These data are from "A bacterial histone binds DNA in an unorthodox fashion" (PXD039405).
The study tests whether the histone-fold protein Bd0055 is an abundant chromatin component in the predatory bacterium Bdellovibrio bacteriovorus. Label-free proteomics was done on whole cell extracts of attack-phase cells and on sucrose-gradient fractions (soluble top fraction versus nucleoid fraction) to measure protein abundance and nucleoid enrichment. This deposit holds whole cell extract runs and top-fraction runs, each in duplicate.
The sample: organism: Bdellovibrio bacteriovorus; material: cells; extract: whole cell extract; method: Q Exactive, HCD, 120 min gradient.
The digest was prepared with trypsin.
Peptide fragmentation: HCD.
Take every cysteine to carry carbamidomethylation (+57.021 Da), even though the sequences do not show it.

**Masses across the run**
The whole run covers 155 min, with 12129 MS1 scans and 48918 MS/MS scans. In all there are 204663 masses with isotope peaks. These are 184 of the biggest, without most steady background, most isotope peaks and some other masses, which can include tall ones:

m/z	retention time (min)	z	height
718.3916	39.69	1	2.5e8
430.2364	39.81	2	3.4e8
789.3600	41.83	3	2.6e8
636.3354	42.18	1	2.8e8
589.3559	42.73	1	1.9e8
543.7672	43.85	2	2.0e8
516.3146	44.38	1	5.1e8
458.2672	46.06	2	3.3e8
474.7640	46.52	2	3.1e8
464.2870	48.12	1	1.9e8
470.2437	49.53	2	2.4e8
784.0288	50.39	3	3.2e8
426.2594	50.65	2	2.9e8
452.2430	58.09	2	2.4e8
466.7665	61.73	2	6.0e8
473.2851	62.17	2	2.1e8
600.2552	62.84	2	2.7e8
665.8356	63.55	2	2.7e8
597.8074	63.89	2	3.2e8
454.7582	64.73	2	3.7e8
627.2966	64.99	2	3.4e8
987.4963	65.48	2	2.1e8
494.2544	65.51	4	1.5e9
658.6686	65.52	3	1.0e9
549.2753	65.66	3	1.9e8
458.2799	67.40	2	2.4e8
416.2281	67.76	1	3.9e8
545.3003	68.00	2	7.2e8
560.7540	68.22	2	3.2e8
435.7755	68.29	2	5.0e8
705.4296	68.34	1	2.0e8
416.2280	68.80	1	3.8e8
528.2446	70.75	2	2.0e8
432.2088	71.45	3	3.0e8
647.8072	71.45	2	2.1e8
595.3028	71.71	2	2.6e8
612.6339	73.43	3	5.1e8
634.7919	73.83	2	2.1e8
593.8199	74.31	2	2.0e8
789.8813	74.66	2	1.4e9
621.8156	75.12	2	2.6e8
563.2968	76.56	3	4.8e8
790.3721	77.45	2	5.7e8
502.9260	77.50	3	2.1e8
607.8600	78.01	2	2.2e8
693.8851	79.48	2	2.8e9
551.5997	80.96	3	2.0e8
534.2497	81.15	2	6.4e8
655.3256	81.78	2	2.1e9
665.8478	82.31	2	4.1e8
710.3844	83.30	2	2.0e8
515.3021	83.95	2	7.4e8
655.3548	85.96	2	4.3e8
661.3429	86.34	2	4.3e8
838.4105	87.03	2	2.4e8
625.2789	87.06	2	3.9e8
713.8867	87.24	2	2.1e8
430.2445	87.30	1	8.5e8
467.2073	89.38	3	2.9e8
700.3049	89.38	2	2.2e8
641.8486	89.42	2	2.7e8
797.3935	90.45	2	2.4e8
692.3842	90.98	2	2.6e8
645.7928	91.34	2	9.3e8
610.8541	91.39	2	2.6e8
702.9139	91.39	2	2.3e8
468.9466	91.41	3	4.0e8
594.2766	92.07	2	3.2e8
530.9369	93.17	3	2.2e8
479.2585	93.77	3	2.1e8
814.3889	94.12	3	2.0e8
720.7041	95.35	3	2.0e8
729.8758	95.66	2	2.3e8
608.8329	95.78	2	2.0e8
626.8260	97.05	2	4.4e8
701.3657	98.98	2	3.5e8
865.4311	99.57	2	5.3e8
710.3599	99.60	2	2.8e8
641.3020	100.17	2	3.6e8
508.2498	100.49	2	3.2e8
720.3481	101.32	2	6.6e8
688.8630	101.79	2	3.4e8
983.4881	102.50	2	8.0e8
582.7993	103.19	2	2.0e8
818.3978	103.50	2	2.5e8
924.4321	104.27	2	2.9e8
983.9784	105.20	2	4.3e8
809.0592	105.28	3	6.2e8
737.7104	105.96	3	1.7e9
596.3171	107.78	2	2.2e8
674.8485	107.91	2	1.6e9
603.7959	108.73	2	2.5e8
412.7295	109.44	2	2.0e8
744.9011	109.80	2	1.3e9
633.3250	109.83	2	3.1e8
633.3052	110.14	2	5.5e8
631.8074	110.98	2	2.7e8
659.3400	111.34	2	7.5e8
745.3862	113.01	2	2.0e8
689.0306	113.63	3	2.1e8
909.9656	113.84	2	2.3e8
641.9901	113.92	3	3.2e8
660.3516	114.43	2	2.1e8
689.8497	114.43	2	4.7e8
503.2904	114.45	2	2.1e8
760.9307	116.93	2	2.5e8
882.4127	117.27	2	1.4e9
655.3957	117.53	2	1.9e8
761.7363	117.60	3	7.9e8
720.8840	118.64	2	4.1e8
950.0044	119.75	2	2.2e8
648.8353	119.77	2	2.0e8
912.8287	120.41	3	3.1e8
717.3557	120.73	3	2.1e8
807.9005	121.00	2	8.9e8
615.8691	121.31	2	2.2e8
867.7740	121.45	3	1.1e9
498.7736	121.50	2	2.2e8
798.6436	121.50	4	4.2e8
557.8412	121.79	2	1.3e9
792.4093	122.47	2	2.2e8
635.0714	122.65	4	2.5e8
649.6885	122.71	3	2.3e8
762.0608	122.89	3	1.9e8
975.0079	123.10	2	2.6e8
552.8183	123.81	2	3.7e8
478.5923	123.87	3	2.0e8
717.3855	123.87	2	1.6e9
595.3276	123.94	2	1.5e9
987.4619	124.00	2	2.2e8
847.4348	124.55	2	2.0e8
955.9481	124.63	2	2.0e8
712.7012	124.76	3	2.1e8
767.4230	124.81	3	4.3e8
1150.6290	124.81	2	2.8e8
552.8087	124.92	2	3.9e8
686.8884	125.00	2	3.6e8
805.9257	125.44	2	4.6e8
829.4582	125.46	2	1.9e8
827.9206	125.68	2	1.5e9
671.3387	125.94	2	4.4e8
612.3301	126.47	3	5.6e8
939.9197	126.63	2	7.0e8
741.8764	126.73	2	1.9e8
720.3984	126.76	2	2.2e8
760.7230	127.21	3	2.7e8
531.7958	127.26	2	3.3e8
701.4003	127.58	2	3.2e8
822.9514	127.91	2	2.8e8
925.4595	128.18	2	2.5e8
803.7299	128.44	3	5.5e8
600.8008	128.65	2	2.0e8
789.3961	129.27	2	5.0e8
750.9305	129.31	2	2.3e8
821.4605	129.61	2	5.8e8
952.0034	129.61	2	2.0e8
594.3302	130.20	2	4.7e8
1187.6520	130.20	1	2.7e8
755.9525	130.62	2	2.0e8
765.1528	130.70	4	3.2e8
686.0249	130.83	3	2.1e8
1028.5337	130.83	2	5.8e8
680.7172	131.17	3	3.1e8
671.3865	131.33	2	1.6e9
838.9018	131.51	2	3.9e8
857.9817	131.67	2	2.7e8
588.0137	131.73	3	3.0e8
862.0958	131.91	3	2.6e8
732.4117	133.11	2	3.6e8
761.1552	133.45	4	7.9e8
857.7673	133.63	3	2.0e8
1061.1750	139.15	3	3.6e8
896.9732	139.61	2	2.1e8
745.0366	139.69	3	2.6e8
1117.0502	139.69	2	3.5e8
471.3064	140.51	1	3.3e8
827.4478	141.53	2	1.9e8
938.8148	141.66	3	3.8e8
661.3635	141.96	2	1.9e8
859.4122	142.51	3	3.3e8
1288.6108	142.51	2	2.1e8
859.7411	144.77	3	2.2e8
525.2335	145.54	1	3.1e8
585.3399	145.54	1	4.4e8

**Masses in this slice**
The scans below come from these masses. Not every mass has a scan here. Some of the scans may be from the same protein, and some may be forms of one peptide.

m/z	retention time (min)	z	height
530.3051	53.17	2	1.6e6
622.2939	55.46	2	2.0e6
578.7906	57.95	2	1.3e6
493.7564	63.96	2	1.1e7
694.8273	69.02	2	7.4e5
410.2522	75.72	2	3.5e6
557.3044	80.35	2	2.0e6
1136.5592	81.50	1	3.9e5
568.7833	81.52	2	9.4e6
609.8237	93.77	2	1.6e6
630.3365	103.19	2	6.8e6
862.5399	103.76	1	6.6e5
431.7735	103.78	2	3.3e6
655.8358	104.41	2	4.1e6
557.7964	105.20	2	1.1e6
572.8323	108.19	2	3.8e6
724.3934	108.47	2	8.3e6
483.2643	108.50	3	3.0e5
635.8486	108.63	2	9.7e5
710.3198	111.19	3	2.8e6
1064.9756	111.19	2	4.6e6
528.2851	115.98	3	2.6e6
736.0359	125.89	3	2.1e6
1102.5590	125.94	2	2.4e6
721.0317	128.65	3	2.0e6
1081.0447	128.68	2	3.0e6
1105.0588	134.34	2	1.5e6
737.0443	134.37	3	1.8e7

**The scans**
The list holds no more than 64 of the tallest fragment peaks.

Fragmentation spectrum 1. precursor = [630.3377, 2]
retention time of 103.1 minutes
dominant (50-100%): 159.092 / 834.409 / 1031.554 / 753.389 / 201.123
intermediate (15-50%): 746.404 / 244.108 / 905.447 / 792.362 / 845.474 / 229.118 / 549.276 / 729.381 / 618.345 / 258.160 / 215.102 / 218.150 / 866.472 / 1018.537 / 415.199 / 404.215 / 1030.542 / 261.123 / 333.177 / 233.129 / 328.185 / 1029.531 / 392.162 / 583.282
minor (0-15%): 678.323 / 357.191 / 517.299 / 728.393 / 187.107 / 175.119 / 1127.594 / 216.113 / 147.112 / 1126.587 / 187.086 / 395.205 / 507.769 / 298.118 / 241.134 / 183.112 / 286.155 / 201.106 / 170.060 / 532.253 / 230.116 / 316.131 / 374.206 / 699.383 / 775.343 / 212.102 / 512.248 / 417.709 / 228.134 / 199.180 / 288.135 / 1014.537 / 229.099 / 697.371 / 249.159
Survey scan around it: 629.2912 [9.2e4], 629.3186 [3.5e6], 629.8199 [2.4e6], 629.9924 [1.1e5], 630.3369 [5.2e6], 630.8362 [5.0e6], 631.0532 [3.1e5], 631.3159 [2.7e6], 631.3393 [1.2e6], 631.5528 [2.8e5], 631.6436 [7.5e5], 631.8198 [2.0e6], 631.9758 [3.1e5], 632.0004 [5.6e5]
Top hit: VEWVQTLADAK
Probability: 99%
Ion assignments: 159.092 immonium W, 1031.554 y9, 201.123 a2, 746.404 y7, 845.474 y8, 229.118 b2, 729.381 y7-NH3, 618.345 y6, 258.160 internal WV-CO, 218.150 y2, 415.199 b3, 404.215 y4, 333.177 y3, 517.299 y5, 728.393 y7-H2O, 147.112 y1, 507.769 y9-NH3++, 298.118 internal EW-H2O, 286.155 internal WV, 316.131 internal EW, 228.134 internal VQ, 288.135 internal EW-CO
Probably co-isolated: GWLLNEPNYR/2 at m/z 631.32, with 175.119 y1, 244.108 b2, 357.191 b3, 549.276 y4, 678.323 y5, 792.362 y6, 905.447 y7, 1018.537 y8

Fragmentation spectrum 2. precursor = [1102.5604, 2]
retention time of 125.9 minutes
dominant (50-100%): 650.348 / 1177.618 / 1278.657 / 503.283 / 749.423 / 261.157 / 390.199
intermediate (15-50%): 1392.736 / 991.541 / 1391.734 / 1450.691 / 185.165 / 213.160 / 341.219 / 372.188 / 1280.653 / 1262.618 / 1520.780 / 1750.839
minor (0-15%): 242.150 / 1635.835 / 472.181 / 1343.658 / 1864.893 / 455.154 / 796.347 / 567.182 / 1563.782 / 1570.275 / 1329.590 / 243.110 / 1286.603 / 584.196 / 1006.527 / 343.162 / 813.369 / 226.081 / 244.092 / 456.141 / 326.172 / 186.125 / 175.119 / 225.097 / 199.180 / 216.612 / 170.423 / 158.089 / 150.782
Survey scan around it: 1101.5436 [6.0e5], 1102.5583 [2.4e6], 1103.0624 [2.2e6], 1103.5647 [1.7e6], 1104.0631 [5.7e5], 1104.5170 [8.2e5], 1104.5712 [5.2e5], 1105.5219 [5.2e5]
Top hit: VIQNNDELTGEEIVFLEGGK
Probability: 99%
Ion assignments: 650.348 y6, 1177.618 y11, 1278.657 y12, 503.283 y5, 749.423 y7, 261.157 y3, 390.199 y4, 1392.736 y13 M+1, 991.541 y9, 1391.734 y13, 185.165 a2, 213.160 b2, 341.219 b3, 372.188 y4-H2O, 1520.780 y14, 242.150 internal IQ, 1635.835 y15, 472.181 internal QNND, 796.347 b7-NH3, 243.110 internal QN, 813.369 b7, 226.081 internal EGG-H2O, 244.092 internal EGG, 186.125 y2-H2O

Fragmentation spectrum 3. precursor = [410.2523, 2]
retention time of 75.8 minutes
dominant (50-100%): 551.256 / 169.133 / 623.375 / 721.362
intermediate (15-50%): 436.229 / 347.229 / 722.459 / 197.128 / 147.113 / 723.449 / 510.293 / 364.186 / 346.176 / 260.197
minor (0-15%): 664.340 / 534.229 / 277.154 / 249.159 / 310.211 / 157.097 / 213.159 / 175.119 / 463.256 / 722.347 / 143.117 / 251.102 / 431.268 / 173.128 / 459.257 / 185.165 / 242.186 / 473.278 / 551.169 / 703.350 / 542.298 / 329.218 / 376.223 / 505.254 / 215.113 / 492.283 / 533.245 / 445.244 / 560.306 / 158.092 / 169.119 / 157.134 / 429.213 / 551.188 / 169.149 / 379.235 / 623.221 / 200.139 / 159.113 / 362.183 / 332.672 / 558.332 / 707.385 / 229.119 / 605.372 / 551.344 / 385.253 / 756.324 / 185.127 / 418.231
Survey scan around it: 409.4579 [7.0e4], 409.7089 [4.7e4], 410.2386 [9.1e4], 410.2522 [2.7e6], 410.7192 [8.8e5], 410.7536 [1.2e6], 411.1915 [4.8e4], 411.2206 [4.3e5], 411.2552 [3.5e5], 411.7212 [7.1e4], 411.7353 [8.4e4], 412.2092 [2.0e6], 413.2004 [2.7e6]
Top hit: PVLYSLK
Probability: 70%
Runners-up: other, 30%
Ion assignments: 169.133 a2, 623.375 y5, 347.229 y3, 197.128 b2, 147.113 y1, 510.293 y4, 364.186 internal LYS, 346.176 internal LYS-H2O, 260.197 y2, 277.154 internal LY, 249.159 internal LY-CO, 310.211 b3, 213.159 internal VL, 463.256 internal VLYS, 251.102 internal YS, 185.165 internal VL-CO, 242.186 y2-H2O, 473.278 b4, 542.298 b5-H2O, 329.218 y3-H2O, 376.223 internal VLY, 492.283 y4-H2O, 560.306 b5

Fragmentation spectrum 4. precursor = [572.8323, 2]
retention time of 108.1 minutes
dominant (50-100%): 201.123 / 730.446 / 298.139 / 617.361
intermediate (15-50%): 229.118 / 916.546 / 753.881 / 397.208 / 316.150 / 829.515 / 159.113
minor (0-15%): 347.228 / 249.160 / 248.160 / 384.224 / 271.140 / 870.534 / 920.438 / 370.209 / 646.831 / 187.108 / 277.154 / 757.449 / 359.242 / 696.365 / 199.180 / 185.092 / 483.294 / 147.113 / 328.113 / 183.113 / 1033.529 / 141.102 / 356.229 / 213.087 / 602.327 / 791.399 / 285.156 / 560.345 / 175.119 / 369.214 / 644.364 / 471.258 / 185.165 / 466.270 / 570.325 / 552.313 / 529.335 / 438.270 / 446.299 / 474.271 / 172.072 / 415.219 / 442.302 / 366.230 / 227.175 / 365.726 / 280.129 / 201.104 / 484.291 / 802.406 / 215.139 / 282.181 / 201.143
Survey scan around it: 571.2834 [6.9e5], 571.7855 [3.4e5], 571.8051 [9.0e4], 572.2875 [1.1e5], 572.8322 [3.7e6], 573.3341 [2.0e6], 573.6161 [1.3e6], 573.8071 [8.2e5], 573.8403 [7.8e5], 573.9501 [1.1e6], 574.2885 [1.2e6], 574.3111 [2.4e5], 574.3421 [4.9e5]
Top hit: DLSVIGNVVTK
Probability: 99%
Ion assignments: 201.123 a2, 730.446 y7, 298.139 b3-H2O, 617.361 y6, 229.118 b2, 916.546 y9, 397.208 b4-H2O, 316.150 b3, 829.515 y8, 159.113 internal SV-CO, 347.228 y3, 248.160 y2, 384.224 internal VIGN, 271.140 internal GNV, 370.209 internal GNVV, 187.108 internal SV, 147.113 y1, 285.156 internal IGN, 560.345 y5, 446.299 y4, 172.072 internal GN, 415.219 b4, 365.726 y7++

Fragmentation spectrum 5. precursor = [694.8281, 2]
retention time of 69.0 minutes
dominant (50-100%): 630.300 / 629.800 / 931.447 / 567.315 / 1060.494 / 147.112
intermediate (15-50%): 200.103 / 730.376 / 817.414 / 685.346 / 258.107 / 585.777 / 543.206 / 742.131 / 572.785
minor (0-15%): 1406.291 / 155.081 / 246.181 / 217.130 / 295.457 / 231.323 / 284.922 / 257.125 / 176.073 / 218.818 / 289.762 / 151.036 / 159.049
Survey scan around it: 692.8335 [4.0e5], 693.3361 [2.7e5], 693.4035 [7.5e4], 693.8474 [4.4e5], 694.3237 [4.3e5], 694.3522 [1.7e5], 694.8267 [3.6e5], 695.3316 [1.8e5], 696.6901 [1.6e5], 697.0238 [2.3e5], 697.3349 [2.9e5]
Top hit: AGAQENSYSSFVK selected as M+1
Probability: 99%
Ion assignments: 630.300 y11++, 931.447 y8, 567.315 y5, 1060.494 y9, 147.112 y1, 200.103 b3, 730.376 y6, 817.414 y7, 258.107 internal QE, 585.777 y10-H2O++, 246.181 y2, 257.125 internal GAQ

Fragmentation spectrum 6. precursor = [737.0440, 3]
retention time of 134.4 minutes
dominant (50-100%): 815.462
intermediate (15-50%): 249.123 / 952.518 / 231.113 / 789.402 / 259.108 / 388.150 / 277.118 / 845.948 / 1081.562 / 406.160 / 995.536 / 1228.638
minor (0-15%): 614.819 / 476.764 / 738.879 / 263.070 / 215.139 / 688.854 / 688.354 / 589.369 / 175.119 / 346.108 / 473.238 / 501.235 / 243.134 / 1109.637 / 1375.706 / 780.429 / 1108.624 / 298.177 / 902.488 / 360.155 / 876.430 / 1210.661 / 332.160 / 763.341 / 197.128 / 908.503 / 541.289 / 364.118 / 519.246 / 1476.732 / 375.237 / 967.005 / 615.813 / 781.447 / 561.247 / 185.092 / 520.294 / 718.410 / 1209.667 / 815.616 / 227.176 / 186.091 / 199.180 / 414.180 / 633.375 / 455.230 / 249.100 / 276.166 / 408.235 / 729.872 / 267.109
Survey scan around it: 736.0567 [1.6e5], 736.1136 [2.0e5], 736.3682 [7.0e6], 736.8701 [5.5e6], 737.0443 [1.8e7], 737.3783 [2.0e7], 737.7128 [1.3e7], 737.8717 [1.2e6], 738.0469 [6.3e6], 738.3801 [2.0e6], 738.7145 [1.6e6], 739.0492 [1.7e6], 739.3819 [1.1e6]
Top hit: EFEILTTFFEHPETIVTR
Probability: 99%
Ion assignments: 815.462 y7, 249.123 a2, 952.518 y8, 789.402 y13++, 259.108 b2-H2O, 388.150 b3-H2O, 277.118 b2, 845.948 y14++, 1081.562 y9, 406.160 b3, 1228.638 y10, 614.819 y10++, 476.764 y8++, 738.879 y12++, 215.139 internal LT, 688.854 y11++ M+1, 688.354 y11++, 589.369 y5, 175.119 y1, 501.235 b4-H2O, 243.134 internal EI, 1375.706 y11, 902.488 y15++, 197.128 internal LT-H2O, 541.289 y9++, 519.246 b4, 1476.732 y12, 375.237 y3, 967.005 y16++, 561.247 internal FFEH, 718.410 y6, 227.176 internal IL, 199.180 internal IL-CO, 414.180 internal FEH, 249.100 internal EH-H2O, 276.166 y2, 408.235 y7++, 729.872 y12-H2O++, 267.109 internal EH
Probably co-isolated: M[+15.9949]DTISQFLTMIR/2 at m/z 736.37, with 263.070 b2, 364.118 b3, 520.294 y4, 633.375 y5, 908.503 y7, 995.536 y8, 1108.624 y9, 1209.667 y10

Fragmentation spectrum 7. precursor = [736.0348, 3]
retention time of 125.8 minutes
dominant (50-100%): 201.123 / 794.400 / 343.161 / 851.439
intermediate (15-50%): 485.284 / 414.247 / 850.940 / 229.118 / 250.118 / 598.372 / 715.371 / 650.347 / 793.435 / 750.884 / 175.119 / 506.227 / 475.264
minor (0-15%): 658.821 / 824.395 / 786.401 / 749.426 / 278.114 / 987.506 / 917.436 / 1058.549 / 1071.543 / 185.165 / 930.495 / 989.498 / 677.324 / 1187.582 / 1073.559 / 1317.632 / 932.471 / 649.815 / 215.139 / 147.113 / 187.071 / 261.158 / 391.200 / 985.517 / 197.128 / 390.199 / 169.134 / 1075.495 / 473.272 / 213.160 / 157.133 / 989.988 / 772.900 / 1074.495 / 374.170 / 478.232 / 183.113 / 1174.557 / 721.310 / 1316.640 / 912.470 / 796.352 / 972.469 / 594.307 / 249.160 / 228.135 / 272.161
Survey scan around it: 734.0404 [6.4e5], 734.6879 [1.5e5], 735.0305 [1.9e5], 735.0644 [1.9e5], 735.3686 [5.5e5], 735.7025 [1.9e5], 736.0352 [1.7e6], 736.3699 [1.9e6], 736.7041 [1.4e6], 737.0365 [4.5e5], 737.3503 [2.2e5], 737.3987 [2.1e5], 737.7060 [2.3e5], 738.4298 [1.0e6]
Top hit: VIQNN[+0.9840]DELTGEEIVFLEGGK selected as M+1
Probability: 35%
Runners-up: VIQN[+0.9840]NDELTGEEIVFLEGGK selected as M+1, 25%; VIQ[+0.9840]NNDELTGEEIVFLEGGK selected as M+1, 5%; other, 35%
Ion assignments for the first candidate: 650.347 y6, 749.426 y7, 185.165 a2, 147.113 y1, 261.158 y3, 390.199 y4, 213.160 b2, 796.352 b7-H2O

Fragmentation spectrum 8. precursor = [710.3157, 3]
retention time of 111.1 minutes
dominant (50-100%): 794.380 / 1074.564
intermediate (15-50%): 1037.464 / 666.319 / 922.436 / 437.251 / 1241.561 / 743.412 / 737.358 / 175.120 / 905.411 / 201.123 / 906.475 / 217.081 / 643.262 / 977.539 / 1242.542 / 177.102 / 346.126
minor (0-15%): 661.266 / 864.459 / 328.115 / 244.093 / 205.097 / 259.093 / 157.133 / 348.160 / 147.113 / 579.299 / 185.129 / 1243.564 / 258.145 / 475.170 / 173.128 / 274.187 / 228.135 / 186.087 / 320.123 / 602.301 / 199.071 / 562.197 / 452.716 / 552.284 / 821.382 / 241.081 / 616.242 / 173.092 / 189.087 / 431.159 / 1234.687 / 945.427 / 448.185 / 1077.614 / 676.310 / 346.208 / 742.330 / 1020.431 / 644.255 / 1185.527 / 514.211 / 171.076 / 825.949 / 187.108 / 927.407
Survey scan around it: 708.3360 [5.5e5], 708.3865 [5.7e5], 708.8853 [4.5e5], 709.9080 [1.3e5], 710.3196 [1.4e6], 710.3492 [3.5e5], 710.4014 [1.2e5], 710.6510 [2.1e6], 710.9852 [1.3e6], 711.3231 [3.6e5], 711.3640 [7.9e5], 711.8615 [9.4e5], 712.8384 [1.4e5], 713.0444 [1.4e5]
Top hit: TDEESVVQGFDQGANDYVR
Probability: 99%
Ion assignments: 794.380 y7, 1037.464 y9, 666.319 y5, 922.436 y8, 437.251 y3, 1241.561 y11, 737.358 y6, 175.120 y1, 905.411 y8-NH3, 217.081 b2, 643.262 b6-H2O, 177.102 internal GF-CO, 346.126 b3, 661.266 b6, 328.115 b3-H2O, 244.093 internal DQ, 205.097 internal GF, 259.093 internal EE, 475.170 b4, 274.187 y2, 228.135 internal VQ, 186.087 internal QG, 320.123 internal GFD, 199.071 b2-H2O, 562.197 b5, 452.716 y8-H2O++, 552.284 y4, 241.081 internal EE-H2O, 189.087 a2, 945.427 b9, 448.185 internal QGFD, 676.310 y12-H2O++, 742.330 b7-H2O, 1020.431 y9-NH3, 187.108 internal SV, 927.407 b9-H2O

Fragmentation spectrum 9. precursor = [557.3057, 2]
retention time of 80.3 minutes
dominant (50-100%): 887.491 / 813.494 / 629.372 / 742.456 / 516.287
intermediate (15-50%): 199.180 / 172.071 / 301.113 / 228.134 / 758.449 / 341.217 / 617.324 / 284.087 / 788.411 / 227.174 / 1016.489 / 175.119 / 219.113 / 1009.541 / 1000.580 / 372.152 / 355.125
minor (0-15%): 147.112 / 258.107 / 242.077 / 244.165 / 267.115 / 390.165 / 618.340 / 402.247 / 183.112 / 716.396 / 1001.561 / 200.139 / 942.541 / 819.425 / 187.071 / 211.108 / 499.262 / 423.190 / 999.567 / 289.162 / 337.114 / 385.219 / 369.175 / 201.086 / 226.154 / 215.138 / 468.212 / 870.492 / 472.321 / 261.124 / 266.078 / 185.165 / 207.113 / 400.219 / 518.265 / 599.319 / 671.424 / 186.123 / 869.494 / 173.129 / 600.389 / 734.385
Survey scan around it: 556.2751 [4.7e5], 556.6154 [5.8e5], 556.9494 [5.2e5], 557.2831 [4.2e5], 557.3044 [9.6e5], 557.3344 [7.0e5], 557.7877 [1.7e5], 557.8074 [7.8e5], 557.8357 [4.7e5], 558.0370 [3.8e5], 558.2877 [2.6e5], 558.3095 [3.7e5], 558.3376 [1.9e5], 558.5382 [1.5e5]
Top hit: NGEALINLNR
Probability: 99%
Ion assignments: 813.494 y7, 629.372 y5, 742.456 y6, 516.287 y4, 172.071 b2, 301.113 b3, 228.134 internal IN, 341.217 internal LIN, 284.087 b3-NH3, 175.119 y1, 372.152 b4, 355.125 b4-NH3, 258.107 internal GEA, 402.247 y3, 200.139 internal IN-CO, 942.541 y8, 187.071 internal GE, 499.262 y4-NH3, 999.567 y9, 289.162 y2, 385.219 y3-NH3, 201.086 internal EA, 468.212 b5-NH3
Probably co-isolated: IIESAQLIAR/2 at m/z 557.33, with 227.174 b2, 472.321 y4, 671.424 y6, 758.449 y7, 887.491 y8, 1000.580 y9

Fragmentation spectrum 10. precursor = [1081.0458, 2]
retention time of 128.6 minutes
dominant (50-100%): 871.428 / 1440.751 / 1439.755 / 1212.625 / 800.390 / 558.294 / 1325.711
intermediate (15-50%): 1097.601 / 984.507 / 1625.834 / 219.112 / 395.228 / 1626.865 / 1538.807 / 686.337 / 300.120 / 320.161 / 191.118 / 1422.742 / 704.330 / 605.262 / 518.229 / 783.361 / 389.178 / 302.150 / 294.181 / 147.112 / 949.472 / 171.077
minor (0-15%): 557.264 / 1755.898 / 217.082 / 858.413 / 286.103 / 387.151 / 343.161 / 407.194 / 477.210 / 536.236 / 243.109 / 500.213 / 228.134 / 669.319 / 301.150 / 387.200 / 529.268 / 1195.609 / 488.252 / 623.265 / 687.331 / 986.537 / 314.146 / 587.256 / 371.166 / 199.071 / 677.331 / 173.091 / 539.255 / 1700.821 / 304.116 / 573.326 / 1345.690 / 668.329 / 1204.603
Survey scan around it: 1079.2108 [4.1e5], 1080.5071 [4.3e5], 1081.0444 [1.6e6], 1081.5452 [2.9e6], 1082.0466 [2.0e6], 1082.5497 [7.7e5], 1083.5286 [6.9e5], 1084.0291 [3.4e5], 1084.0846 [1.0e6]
Top hit: FATSESVNLDLLANQYTFK
Probability: 99%
Ion assignments: 871.428 y7, 1440.751 y12 M+1, 1439.755 y12, 1212.625 y10, 800.390 y6, 558.294 y4, 1325.711 y11, 1097.601 y9, 984.507 y8, 1625.834 y14, 219.112 b2, 395.228 y3, 1538.807 y13, 320.161 b3, 191.118 a2, 1422.742 y12-NH3, 704.330 b7-H2O, 605.262 b6-H2O, 518.229 b5-H2O, 783.361 y6-NH3, 389.178 b4-H2O, 302.150 b3-H2O, 294.181 y2, 147.112 y1, 949.472 b9, 217.082 internal SE, 286.103 internal SES-H2O, 343.161 internal NLD, 407.194 b4, 477.210 internal ANQY, 536.236 b5, 243.109 internal NQ, 228.134 internal NL, 669.319 y5-NH3, 301.150 internal SVN, 1195.609 y10-NH3, 623.265 b6, 314.146 internal ANQ, 199.071 internal SE-H2O, 173.091 internal AT, 304.116 internal SES, 668.329 y5-H2O

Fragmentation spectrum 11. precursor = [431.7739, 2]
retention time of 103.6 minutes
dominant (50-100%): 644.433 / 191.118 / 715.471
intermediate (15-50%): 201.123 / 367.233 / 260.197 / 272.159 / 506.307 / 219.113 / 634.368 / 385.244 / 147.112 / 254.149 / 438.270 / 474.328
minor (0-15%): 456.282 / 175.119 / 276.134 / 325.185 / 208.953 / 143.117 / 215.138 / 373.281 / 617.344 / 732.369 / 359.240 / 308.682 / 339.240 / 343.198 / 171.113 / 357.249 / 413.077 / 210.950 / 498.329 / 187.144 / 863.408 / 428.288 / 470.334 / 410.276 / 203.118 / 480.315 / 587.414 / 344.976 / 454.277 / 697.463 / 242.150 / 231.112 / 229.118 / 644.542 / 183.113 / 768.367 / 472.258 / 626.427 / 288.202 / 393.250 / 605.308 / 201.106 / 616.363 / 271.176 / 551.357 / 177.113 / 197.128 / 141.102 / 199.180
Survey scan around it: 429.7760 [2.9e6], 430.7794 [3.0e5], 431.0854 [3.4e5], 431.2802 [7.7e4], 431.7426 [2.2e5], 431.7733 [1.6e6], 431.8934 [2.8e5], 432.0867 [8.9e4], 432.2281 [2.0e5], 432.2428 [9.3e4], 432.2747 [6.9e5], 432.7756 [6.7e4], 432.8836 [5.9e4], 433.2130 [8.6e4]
Top hit: FAGLTLIK
Probability: 99%
Ion assignments: 644.433 y6, 191.118 a2, 715.471 y7, 260.197 y2, 272.159 internal GLT, 219.113 b2, 385.244 internal GLTL, 147.112 y1, 254.149 internal GLT-H2O, 474.328 y4, 276.134 b3, 143.117 internal GL-CO, 215.138 internal LT, 373.281 y3, 343.198 internal AGLT, 171.113 internal GL, 187.144 internal LT-CO, 587.414 y5, 697.463 y7-H2O, 242.150 internal AGL, 472.258 b5-H2O, 626.427 y6-H2O, 197.128 internal LT-H2O

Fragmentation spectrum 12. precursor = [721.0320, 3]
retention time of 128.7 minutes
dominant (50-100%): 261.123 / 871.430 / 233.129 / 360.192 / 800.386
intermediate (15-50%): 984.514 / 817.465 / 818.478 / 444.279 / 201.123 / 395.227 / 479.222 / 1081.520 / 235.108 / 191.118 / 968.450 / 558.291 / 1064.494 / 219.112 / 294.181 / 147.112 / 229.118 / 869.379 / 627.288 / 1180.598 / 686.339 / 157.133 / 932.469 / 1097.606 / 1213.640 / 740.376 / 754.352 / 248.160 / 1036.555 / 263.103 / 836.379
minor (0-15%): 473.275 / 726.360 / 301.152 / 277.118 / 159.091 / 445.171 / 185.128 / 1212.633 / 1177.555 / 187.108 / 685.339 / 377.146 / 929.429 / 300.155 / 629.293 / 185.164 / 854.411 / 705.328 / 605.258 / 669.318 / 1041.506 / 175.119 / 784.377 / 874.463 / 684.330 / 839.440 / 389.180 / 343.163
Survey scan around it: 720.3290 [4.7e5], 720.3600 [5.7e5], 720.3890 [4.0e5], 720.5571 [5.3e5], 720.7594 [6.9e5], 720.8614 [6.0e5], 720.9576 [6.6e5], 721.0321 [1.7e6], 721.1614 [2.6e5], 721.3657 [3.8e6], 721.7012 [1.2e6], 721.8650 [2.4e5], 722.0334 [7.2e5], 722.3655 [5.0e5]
The same neutral mass as scan 10, in a different charge state and at about the same time. Shared peaks include scan 10's y2, y3, y4, y6, y7, y8, y9 and y10.
Top hit: FATSESVNLDLLANQYTFK
Probability: 99%
Ion assignments: 871.430 y7, 800.386 y6, 984.514 y8, 395.227 y3, 191.118 a2, 558.291 y4, 1064.494 b10, 219.112 b2, 294.181 y2, 147.112 y1, 686.339 y5, 1097.606 y9, 836.379 b8, 301.152 internal SVN, 1212.633 y10, 1177.555 b11, 854.411 y7-NH3, 605.258 b6-H2O, 669.318 y5-NH3, 389.180 b4-H2O, 343.163 internal NLD

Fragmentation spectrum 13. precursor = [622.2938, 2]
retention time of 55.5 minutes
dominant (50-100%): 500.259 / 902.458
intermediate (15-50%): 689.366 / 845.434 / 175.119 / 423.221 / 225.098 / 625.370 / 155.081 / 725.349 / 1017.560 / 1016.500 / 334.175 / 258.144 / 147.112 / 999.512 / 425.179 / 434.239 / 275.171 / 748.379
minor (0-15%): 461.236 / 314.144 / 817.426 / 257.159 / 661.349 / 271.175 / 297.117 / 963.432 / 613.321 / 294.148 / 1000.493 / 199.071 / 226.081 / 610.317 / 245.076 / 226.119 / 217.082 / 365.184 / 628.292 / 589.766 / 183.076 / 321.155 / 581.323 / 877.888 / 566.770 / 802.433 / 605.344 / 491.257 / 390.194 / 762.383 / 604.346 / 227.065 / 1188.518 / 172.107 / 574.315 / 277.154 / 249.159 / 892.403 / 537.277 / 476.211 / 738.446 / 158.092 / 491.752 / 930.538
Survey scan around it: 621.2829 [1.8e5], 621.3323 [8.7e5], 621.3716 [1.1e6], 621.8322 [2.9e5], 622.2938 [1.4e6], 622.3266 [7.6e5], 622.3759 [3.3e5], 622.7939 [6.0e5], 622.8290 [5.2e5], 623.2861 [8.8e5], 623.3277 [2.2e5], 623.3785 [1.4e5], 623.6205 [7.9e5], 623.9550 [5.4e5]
Top hit: EDPGPSSLADQK
Probability: 99%
Ion assignments: 500.259 y10++, 902.458 y9, 845.434 y8, 423.221 y8++, 155.081 internal PG, 258.144 y2-NH3, 147.112 y1, 999.512 y10, 275.171 y2, 748.379 y7, 461.236 y4, 257.159 y2-H2O, 661.349 y6, 245.076 b2, 217.082 a2, 491.257 y10-H2O++, 390.194 y3, 227.065 b2-H2O, 574.315 y5, 491.752 y10-NH3++

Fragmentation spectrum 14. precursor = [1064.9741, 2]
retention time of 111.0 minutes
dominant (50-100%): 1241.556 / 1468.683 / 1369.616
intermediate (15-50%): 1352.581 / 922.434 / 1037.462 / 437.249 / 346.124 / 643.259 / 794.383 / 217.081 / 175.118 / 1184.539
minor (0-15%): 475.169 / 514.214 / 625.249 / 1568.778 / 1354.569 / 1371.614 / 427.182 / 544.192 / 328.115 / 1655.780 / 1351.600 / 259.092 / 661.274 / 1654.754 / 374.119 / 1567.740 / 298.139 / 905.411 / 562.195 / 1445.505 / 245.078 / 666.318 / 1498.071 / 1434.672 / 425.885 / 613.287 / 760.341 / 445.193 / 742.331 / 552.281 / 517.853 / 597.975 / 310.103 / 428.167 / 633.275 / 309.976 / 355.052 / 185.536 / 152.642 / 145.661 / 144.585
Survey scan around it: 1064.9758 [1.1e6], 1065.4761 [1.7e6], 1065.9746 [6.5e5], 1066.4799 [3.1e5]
The same neutral mass as scan 8, in a different charge state and at about the same time. The peaks in common include that scan's y1, y3, y4, y5, y7, y8, y9 and y11.
Top hit: TDEESVVQGFDQGANDYVR
Probability: 99%
Ion assignments: 1241.556 y11, 1468.683 y13, 1369.616 y12, 1352.581 y12-NH3, 922.434 y8, 1037.462 y9, 437.249 y3, 346.124 b3, 643.259 b6-H2O, 794.383 y7, 217.081 b2, 175.118 y1, 1184.539 y10, 475.169 b4, 544.192 b5-H2O, 328.115 b3-H2O, 1351.600 y12-H2O, 259.092 internal EE, 661.274 b6, 1654.754 y15, 374.119 internal DEE, 1567.740 y14, 905.411 y8-NH3, 562.195 b5, 245.078 internal DE, 666.318 y5, 760.341 b7, 445.193 internal EESV, 742.331 b7-H2O, 552.281 y4, 633.275 a6

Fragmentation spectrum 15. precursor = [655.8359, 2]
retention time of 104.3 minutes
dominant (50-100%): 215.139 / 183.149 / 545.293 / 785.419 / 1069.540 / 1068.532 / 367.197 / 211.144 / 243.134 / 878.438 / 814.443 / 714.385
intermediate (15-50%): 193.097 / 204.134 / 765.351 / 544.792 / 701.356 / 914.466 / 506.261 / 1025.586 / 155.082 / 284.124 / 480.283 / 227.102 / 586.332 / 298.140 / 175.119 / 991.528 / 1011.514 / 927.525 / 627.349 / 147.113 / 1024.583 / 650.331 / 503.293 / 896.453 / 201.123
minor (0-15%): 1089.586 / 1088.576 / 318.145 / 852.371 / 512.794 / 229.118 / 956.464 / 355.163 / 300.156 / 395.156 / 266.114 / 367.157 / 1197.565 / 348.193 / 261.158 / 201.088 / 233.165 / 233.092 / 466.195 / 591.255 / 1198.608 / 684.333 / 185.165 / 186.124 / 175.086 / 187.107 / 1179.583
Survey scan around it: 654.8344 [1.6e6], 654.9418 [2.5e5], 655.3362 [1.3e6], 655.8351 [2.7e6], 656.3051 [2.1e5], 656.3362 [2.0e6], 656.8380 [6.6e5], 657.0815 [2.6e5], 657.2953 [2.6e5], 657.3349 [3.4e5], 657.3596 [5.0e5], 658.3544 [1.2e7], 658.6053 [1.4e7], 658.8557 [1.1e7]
Top hit: LEGPEASFLYGK
Probability: 99%
Ion assignments: 215.139 a2, 785.419 y7, 1069.540 y10 M+1, 1068.532 y10, 367.197 y3, 243.134 b2, 714.385 y6, 204.134 y2, 914.466 y8, 506.261 y9++, 284.124 internal EGP, 480.283 y4, 298.140 internal PEA, 1011.514 y9, 627.349 y5, 147.113 y1, 896.453 y8-H2O, 355.163 internal GPEA, 300.156 b3, 266.114 internal EGP-H2O, 1197.565 y11, 348.193 internal SFL, 186.124 y2-H2O, 187.107 y2-NH3

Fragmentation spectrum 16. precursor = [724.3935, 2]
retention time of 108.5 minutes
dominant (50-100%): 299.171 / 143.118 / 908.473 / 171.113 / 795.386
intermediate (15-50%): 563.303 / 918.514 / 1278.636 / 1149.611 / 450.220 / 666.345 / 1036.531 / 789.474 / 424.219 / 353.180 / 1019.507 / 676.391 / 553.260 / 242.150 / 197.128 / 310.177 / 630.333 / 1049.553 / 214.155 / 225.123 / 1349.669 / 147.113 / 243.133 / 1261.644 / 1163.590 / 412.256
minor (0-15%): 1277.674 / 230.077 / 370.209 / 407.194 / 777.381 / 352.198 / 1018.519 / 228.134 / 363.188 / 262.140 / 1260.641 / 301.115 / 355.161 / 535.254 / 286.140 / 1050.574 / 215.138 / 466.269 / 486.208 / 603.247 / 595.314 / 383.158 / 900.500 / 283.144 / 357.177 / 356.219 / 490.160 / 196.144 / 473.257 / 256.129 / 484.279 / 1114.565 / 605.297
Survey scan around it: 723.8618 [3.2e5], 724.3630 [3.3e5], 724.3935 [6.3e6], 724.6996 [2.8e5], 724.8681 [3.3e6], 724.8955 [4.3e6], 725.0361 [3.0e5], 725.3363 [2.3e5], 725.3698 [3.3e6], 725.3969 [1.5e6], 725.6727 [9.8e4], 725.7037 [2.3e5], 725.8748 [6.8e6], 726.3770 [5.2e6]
Top hit: AVQLQLELENYK
Probability: 99%
Ion assignments: 299.171 b3, 143.118 a2, 908.473 y7, 171.113 b2, 795.386 y6, 1149.611 y9, 666.345 y5, 1036.531 y8, 424.219 y3, 1019.507 y8-NH3, 553.260 y4, 242.150 internal QL, 310.177 y2, 630.333 y10-H2O++, 214.155 internal QL-CO, 225.123 internal LE-H2O, 147.113 y1, 243.133 internal LE, 412.256 b4, 1277.674 y10, 370.209 internal QLQ, 407.194 y3-NH3, 777.381 y6-H2O, 1018.519 y8-H2O, 228.134 internal VQ, 1260.641 y10-NH3, 535.254 y4-H2O, 215.138 internal LE-CO, 357.177 internal LEN, 356.219 internal LEL, 484.279 internal LQLE

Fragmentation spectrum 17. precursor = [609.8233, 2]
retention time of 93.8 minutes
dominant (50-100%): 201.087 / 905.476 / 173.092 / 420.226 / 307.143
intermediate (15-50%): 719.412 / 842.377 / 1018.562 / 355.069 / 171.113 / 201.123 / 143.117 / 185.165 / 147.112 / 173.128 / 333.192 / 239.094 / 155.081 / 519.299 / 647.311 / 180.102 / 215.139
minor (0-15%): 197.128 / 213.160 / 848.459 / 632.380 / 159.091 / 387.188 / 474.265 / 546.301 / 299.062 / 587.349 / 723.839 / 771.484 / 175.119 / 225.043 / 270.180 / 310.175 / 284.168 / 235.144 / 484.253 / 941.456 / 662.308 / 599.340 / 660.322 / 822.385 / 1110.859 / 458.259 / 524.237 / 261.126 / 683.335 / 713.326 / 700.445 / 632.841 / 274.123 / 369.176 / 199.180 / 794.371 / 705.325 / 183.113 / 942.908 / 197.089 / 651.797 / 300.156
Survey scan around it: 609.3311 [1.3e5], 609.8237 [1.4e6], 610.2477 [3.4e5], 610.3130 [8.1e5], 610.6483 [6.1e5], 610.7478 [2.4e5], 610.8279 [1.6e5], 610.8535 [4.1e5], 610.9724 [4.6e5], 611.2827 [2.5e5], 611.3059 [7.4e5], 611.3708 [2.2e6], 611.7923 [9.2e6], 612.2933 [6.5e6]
Top hit: not identified

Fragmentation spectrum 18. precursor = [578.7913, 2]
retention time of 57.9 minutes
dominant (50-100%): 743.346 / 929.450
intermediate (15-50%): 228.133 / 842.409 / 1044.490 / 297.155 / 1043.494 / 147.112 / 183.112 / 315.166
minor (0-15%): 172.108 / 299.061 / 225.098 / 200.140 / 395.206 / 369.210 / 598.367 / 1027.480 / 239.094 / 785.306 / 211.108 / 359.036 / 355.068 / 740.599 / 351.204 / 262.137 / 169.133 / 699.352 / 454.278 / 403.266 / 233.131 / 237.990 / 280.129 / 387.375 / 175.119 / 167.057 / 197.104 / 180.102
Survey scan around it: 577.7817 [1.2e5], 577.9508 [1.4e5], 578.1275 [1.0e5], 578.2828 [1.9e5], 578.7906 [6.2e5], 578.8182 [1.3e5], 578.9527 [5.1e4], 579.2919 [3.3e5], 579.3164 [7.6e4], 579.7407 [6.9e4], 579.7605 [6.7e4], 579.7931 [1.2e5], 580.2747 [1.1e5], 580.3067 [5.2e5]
Top hit: INSVYGQGYR
Probability: 99%
Ion assignments: 743.346 y6, 929.450 y8, 228.133 b2, 842.409 y7, 1044.490 y9 M+1, 297.155 b3-H2O, 1043.494 y9, 315.166 b3, 200.140 a2, 395.206 y3, 211.108 b2-NH3, 175.119 y1

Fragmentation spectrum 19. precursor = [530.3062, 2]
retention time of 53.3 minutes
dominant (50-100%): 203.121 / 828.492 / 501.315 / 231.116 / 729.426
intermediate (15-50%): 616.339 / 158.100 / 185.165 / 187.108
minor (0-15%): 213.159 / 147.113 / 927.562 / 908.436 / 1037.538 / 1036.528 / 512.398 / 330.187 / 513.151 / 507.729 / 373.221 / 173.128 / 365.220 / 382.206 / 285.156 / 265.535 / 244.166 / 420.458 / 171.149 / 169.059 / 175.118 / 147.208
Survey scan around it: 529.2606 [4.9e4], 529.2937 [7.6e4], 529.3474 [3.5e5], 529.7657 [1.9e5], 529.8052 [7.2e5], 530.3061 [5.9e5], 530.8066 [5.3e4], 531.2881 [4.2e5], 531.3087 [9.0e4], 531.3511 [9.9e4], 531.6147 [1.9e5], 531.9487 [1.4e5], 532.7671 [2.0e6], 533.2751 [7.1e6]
Top hit: MVVIDTRPK selected as M+1
Probability: 90%
Ion assignments: 203.121 a2, 828.492 y7, 501.315 y4, 231.116 b2, 729.426 y6, 616.339 y5, 185.165 internal VI-CO, 213.159 internal VI, 147.113 y1, 927.562 y8, 330.187 b3, 365.220 y6++, 244.166 y2

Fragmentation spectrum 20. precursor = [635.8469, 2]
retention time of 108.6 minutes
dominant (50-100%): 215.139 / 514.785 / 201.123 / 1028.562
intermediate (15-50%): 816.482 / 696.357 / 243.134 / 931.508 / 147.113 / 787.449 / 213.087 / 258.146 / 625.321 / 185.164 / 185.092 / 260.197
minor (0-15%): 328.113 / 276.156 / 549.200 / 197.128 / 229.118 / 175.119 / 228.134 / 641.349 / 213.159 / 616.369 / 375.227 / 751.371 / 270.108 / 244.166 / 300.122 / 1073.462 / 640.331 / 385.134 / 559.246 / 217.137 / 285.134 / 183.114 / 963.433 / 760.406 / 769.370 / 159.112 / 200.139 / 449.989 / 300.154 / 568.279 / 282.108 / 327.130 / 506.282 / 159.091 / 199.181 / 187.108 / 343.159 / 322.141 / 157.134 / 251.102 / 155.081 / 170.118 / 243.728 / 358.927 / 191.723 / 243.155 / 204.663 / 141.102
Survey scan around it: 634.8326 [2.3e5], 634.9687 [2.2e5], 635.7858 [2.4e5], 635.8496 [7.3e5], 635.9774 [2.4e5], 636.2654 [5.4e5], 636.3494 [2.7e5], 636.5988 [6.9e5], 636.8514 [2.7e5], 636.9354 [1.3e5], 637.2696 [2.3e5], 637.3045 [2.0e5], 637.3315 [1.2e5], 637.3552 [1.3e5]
Top hit: EIPDSINIEIK
Probability: 99%
Ion assignments: 215.139 a2, 514.785 y9++, 1028.562 y9, 816.482 y7, 243.134 b2, 931.508 y8, 147.113 y1, 260.197 y2, 616.369 y5, 640.331 internal PDSINI, 769.370 b7

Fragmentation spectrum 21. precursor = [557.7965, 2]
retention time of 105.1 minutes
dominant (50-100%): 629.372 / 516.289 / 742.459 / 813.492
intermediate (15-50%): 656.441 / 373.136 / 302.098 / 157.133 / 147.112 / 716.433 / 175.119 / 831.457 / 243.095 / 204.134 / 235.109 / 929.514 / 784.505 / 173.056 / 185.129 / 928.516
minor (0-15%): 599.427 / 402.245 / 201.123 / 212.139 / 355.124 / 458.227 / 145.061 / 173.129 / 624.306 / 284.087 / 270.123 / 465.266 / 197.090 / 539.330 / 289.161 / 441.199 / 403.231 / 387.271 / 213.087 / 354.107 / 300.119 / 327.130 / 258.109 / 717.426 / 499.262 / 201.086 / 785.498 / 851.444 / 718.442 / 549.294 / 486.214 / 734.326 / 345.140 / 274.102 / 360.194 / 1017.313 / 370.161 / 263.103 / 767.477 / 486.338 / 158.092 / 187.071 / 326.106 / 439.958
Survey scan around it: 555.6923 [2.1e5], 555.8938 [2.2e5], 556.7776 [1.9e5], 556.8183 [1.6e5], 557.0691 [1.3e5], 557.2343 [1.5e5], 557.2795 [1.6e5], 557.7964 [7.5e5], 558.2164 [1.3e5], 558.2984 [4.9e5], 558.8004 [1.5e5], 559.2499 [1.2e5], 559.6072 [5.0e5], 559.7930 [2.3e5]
Against scan 9, this peptide measures about 0.98 Da heavier. Shared peaks include that scan's y1, y2, y3, y4, y5, y6 and y7. Shifted by that mass: that scan's b2 to 173.056, b3 to 302.098, b4 to 373.136.
Top hit: N[+0.9840]GEALINLNR
Probability: 99%
Ion assignments: 629.372 y5, 516.289 y4, 742.459 y6, 813.492 y7, 373.136 b4, 302.098 b3, 157.133 internal AL-CO, 175.119 y1, 173.056 b2, 185.129 internal AL, 402.245 y3, 355.124 b4-H2O, 458.227 a5, 145.061 a2, 284.087 b3-H2O, 289.161 y2, 258.109 internal GEA, 499.262 y4-NH3, 201.086 internal EA, 486.214 b5, 345.140 a4, 274.102 a3, 158.092 y1-NH3, 187.071 internal GE

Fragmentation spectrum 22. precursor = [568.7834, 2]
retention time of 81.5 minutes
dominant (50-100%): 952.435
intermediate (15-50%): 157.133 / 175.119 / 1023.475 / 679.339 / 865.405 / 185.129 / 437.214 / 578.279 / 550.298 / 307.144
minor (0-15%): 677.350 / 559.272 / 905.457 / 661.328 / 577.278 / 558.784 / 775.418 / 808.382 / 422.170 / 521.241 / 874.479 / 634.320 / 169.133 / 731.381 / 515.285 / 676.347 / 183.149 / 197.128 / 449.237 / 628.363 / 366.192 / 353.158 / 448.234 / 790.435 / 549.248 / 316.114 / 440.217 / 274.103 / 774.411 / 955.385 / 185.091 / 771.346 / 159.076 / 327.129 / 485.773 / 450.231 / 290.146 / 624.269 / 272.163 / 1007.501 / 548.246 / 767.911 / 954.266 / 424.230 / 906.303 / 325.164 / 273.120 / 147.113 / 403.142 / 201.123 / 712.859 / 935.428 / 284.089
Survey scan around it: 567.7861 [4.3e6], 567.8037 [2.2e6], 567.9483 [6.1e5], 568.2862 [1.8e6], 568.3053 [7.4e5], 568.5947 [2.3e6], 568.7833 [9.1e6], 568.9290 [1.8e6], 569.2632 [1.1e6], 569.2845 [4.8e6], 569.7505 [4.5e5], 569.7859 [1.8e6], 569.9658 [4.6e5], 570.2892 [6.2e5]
Top hit: LASGEEIFDR
Probability: 99%
Ion assignments: 952.435 y8, 157.133 a2, 175.119 y1, 1023.475 y9, 679.339 y5, 865.405 y7, 185.129 b2, 437.214 y3, 550.298 y4, 661.328 y5-H2O, 808.382 y6, 316.114 internal GEE, 440.217 b5-H2O, 274.103 internal SGE, 290.146 y2, 272.163 b3, 273.120 y2-NH3
Probably co-isolated: ASGHVDGFSDPLVDCK/3 at m/z 568.59, with 147.113 y1, 159.076 b2, 307.144 y2, 353.158 b4, 422.170 y3, 521.241 y4, 634.320 y5, 731.381 y6, 771.346 b8

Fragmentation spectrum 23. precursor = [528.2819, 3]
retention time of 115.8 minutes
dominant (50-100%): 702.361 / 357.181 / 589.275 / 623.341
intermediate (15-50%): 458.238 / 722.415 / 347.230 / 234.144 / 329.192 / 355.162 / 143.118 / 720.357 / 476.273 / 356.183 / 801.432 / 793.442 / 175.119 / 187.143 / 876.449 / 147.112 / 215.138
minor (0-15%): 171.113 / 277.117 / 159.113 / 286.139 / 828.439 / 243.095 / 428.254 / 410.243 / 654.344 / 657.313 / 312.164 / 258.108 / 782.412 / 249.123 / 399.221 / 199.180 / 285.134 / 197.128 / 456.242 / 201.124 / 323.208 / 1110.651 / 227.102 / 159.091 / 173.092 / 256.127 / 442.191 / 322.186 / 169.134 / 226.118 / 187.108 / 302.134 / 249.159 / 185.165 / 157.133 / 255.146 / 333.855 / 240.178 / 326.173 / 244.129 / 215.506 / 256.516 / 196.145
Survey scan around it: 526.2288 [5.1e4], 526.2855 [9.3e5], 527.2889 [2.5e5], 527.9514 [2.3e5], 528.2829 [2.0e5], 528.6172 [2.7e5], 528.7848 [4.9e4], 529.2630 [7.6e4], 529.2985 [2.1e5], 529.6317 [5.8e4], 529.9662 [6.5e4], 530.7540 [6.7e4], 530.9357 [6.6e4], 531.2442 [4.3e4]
Top hit: QIVSPEQVLMEGPR
Probability: 99%
Ion assignments: 702.361 y6, 589.275 y5, 458.238 y4, 329.192 y3, 355.162 internal PEQ, 801.432 y7, 175.119 y1, 286.139 y5-H2O++, 428.254 b4, 410.243 b4-H2O, 654.344 b6, 312.164 y3-NH3, 782.412 b7, 456.242 y8-H2O++, 323.208 b3-H2O, 442.191 internal SPEQ, 255.146 y2-NH3
Probably co-isolated: ITSSVATEAVFELSK/3 at m/z 527.95, with 147.112 y1, 215.138 b2, 234.144 y2, 347.230 y3, 476.273 y4, 623.341 y5, 793.442 y7

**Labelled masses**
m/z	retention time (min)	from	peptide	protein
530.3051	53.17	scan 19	MVVIDTRPK selected as M+1	def
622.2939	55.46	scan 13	EDPGPSSLADQK	Organic solvent tolerance-like N-terminal domain-containing protein (Q6MPL1)
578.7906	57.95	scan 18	INSVYGQGYR	Two-component response regulator (Q6MQA9)
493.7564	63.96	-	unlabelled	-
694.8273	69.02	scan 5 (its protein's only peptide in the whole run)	AGAQENSYSSFVK selected as M+1	GP-PDE domain-containing protein (Q6ML24) (rests on one peptide)
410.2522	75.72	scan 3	PVLYSLK (uncertain)	-
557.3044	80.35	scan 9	NGEALINLNR	Two-component response regulator (Q6MQA9)
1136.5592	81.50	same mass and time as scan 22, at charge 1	LASGEEIFDR	Two-component response regulator (Q6MQA9)
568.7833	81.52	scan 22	LASGEEIFDR	Two-component response regulator (Q6MQA9)
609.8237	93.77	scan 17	unlabelled	-
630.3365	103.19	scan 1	VEWVQTLADAK	Two-component response regulator (Q6MQA9)
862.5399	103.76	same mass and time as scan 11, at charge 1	FAGLTLIK	Two-component response regulator (Q6MQA9)
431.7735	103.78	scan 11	FAGLTLIK	Two-component response regulator (Q6MQA9)
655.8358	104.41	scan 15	LEGPEASFLYGK	Organic solvent tolerance-like N-terminal domain-containing protein (Q6MPL1)
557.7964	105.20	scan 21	N[+0.9840]GEALINLNR	Two-component response regulator (Q6MQA9)
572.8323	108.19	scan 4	DLSVIGNVVTK	Organic solvent tolerance-like N-terminal domain-containing protein (Q6MPL1)
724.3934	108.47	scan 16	AVQLQLELENYK	Two-component response regulator (Q6MQA9)
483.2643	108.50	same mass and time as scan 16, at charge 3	AVQLQLELENYK	Two-component response regulator (Q6MQA9)
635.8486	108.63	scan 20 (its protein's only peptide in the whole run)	EIPDSINIEIK	GP-PDE domain-containing protein (Q6ML24) (rests on one peptide)
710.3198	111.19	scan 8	TDEESVVQGFDQGANDYVR	Two-component response regulator (Q6MQA9)
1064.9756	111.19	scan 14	TDEESVVQGFDQGANDYVR	Two-component response regulator (Q6MQA9)
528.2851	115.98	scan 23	QIVSPEQVLMEGPR	Organic solvent tolerance-like N-terminal domain-containing protein (Q6MPL1)
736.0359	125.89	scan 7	VIQNN[+0.9840]DELTGEEIVFLEGGK selected as M+1 (only a guess)	Organic solvent tolerance-like N-terminal domain-containing protein (Q6MPL1), if the peptide is right
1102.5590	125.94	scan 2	VIQNNDELTGEEIVFLEGGK	Organic solvent tolerance-like N-terminal domain-containing protein (Q6MPL1)
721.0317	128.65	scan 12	FATSESVNLDLLANQYTFK	Organic solvent tolerance-like N-terminal domain-containing protein (Q6MPL1)
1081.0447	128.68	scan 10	FATSESVNLDLLANQYTFK	Organic solvent tolerance-like N-terminal domain-containing protein (Q6MPL1)
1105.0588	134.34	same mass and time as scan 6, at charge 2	EFEILTTFFEHPETIVTR	Two-component response regulator (Q6MQA9)
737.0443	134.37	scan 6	EFEILTTFFEHPETIVTR	Two-component response regulator (Q6MQA9)

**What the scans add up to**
- Scans 1, 6, 8, 9, 11, 14, 16, 18, 21 and 22: 8 peptides of Two-component response regulator (Bd0569, Q6MQA9). These scans cover residues 16-38, 83-101, 129-136, 143-152, 154-171, 178-187 and 210-219 of its 224 residues.
- Scans 2, 4, 10, 12, 13, 15 and 23: 6 peptides of Organic solvent tolerance-like N-terminal domain-containing protein (Bd0840, Q6MPL1). These scans cover residues 60-71, 135-145, 165-178, 250-261, 283-301 and 306-325 of its 341 residues. Scan 7 may belong here too.
- Scans 5 and 20: 2 peptides of GP-PDE domain-containing protein (Bd2198, Q6ML24). These scans cover residues 45-57 and 121-131 of its 265 residues.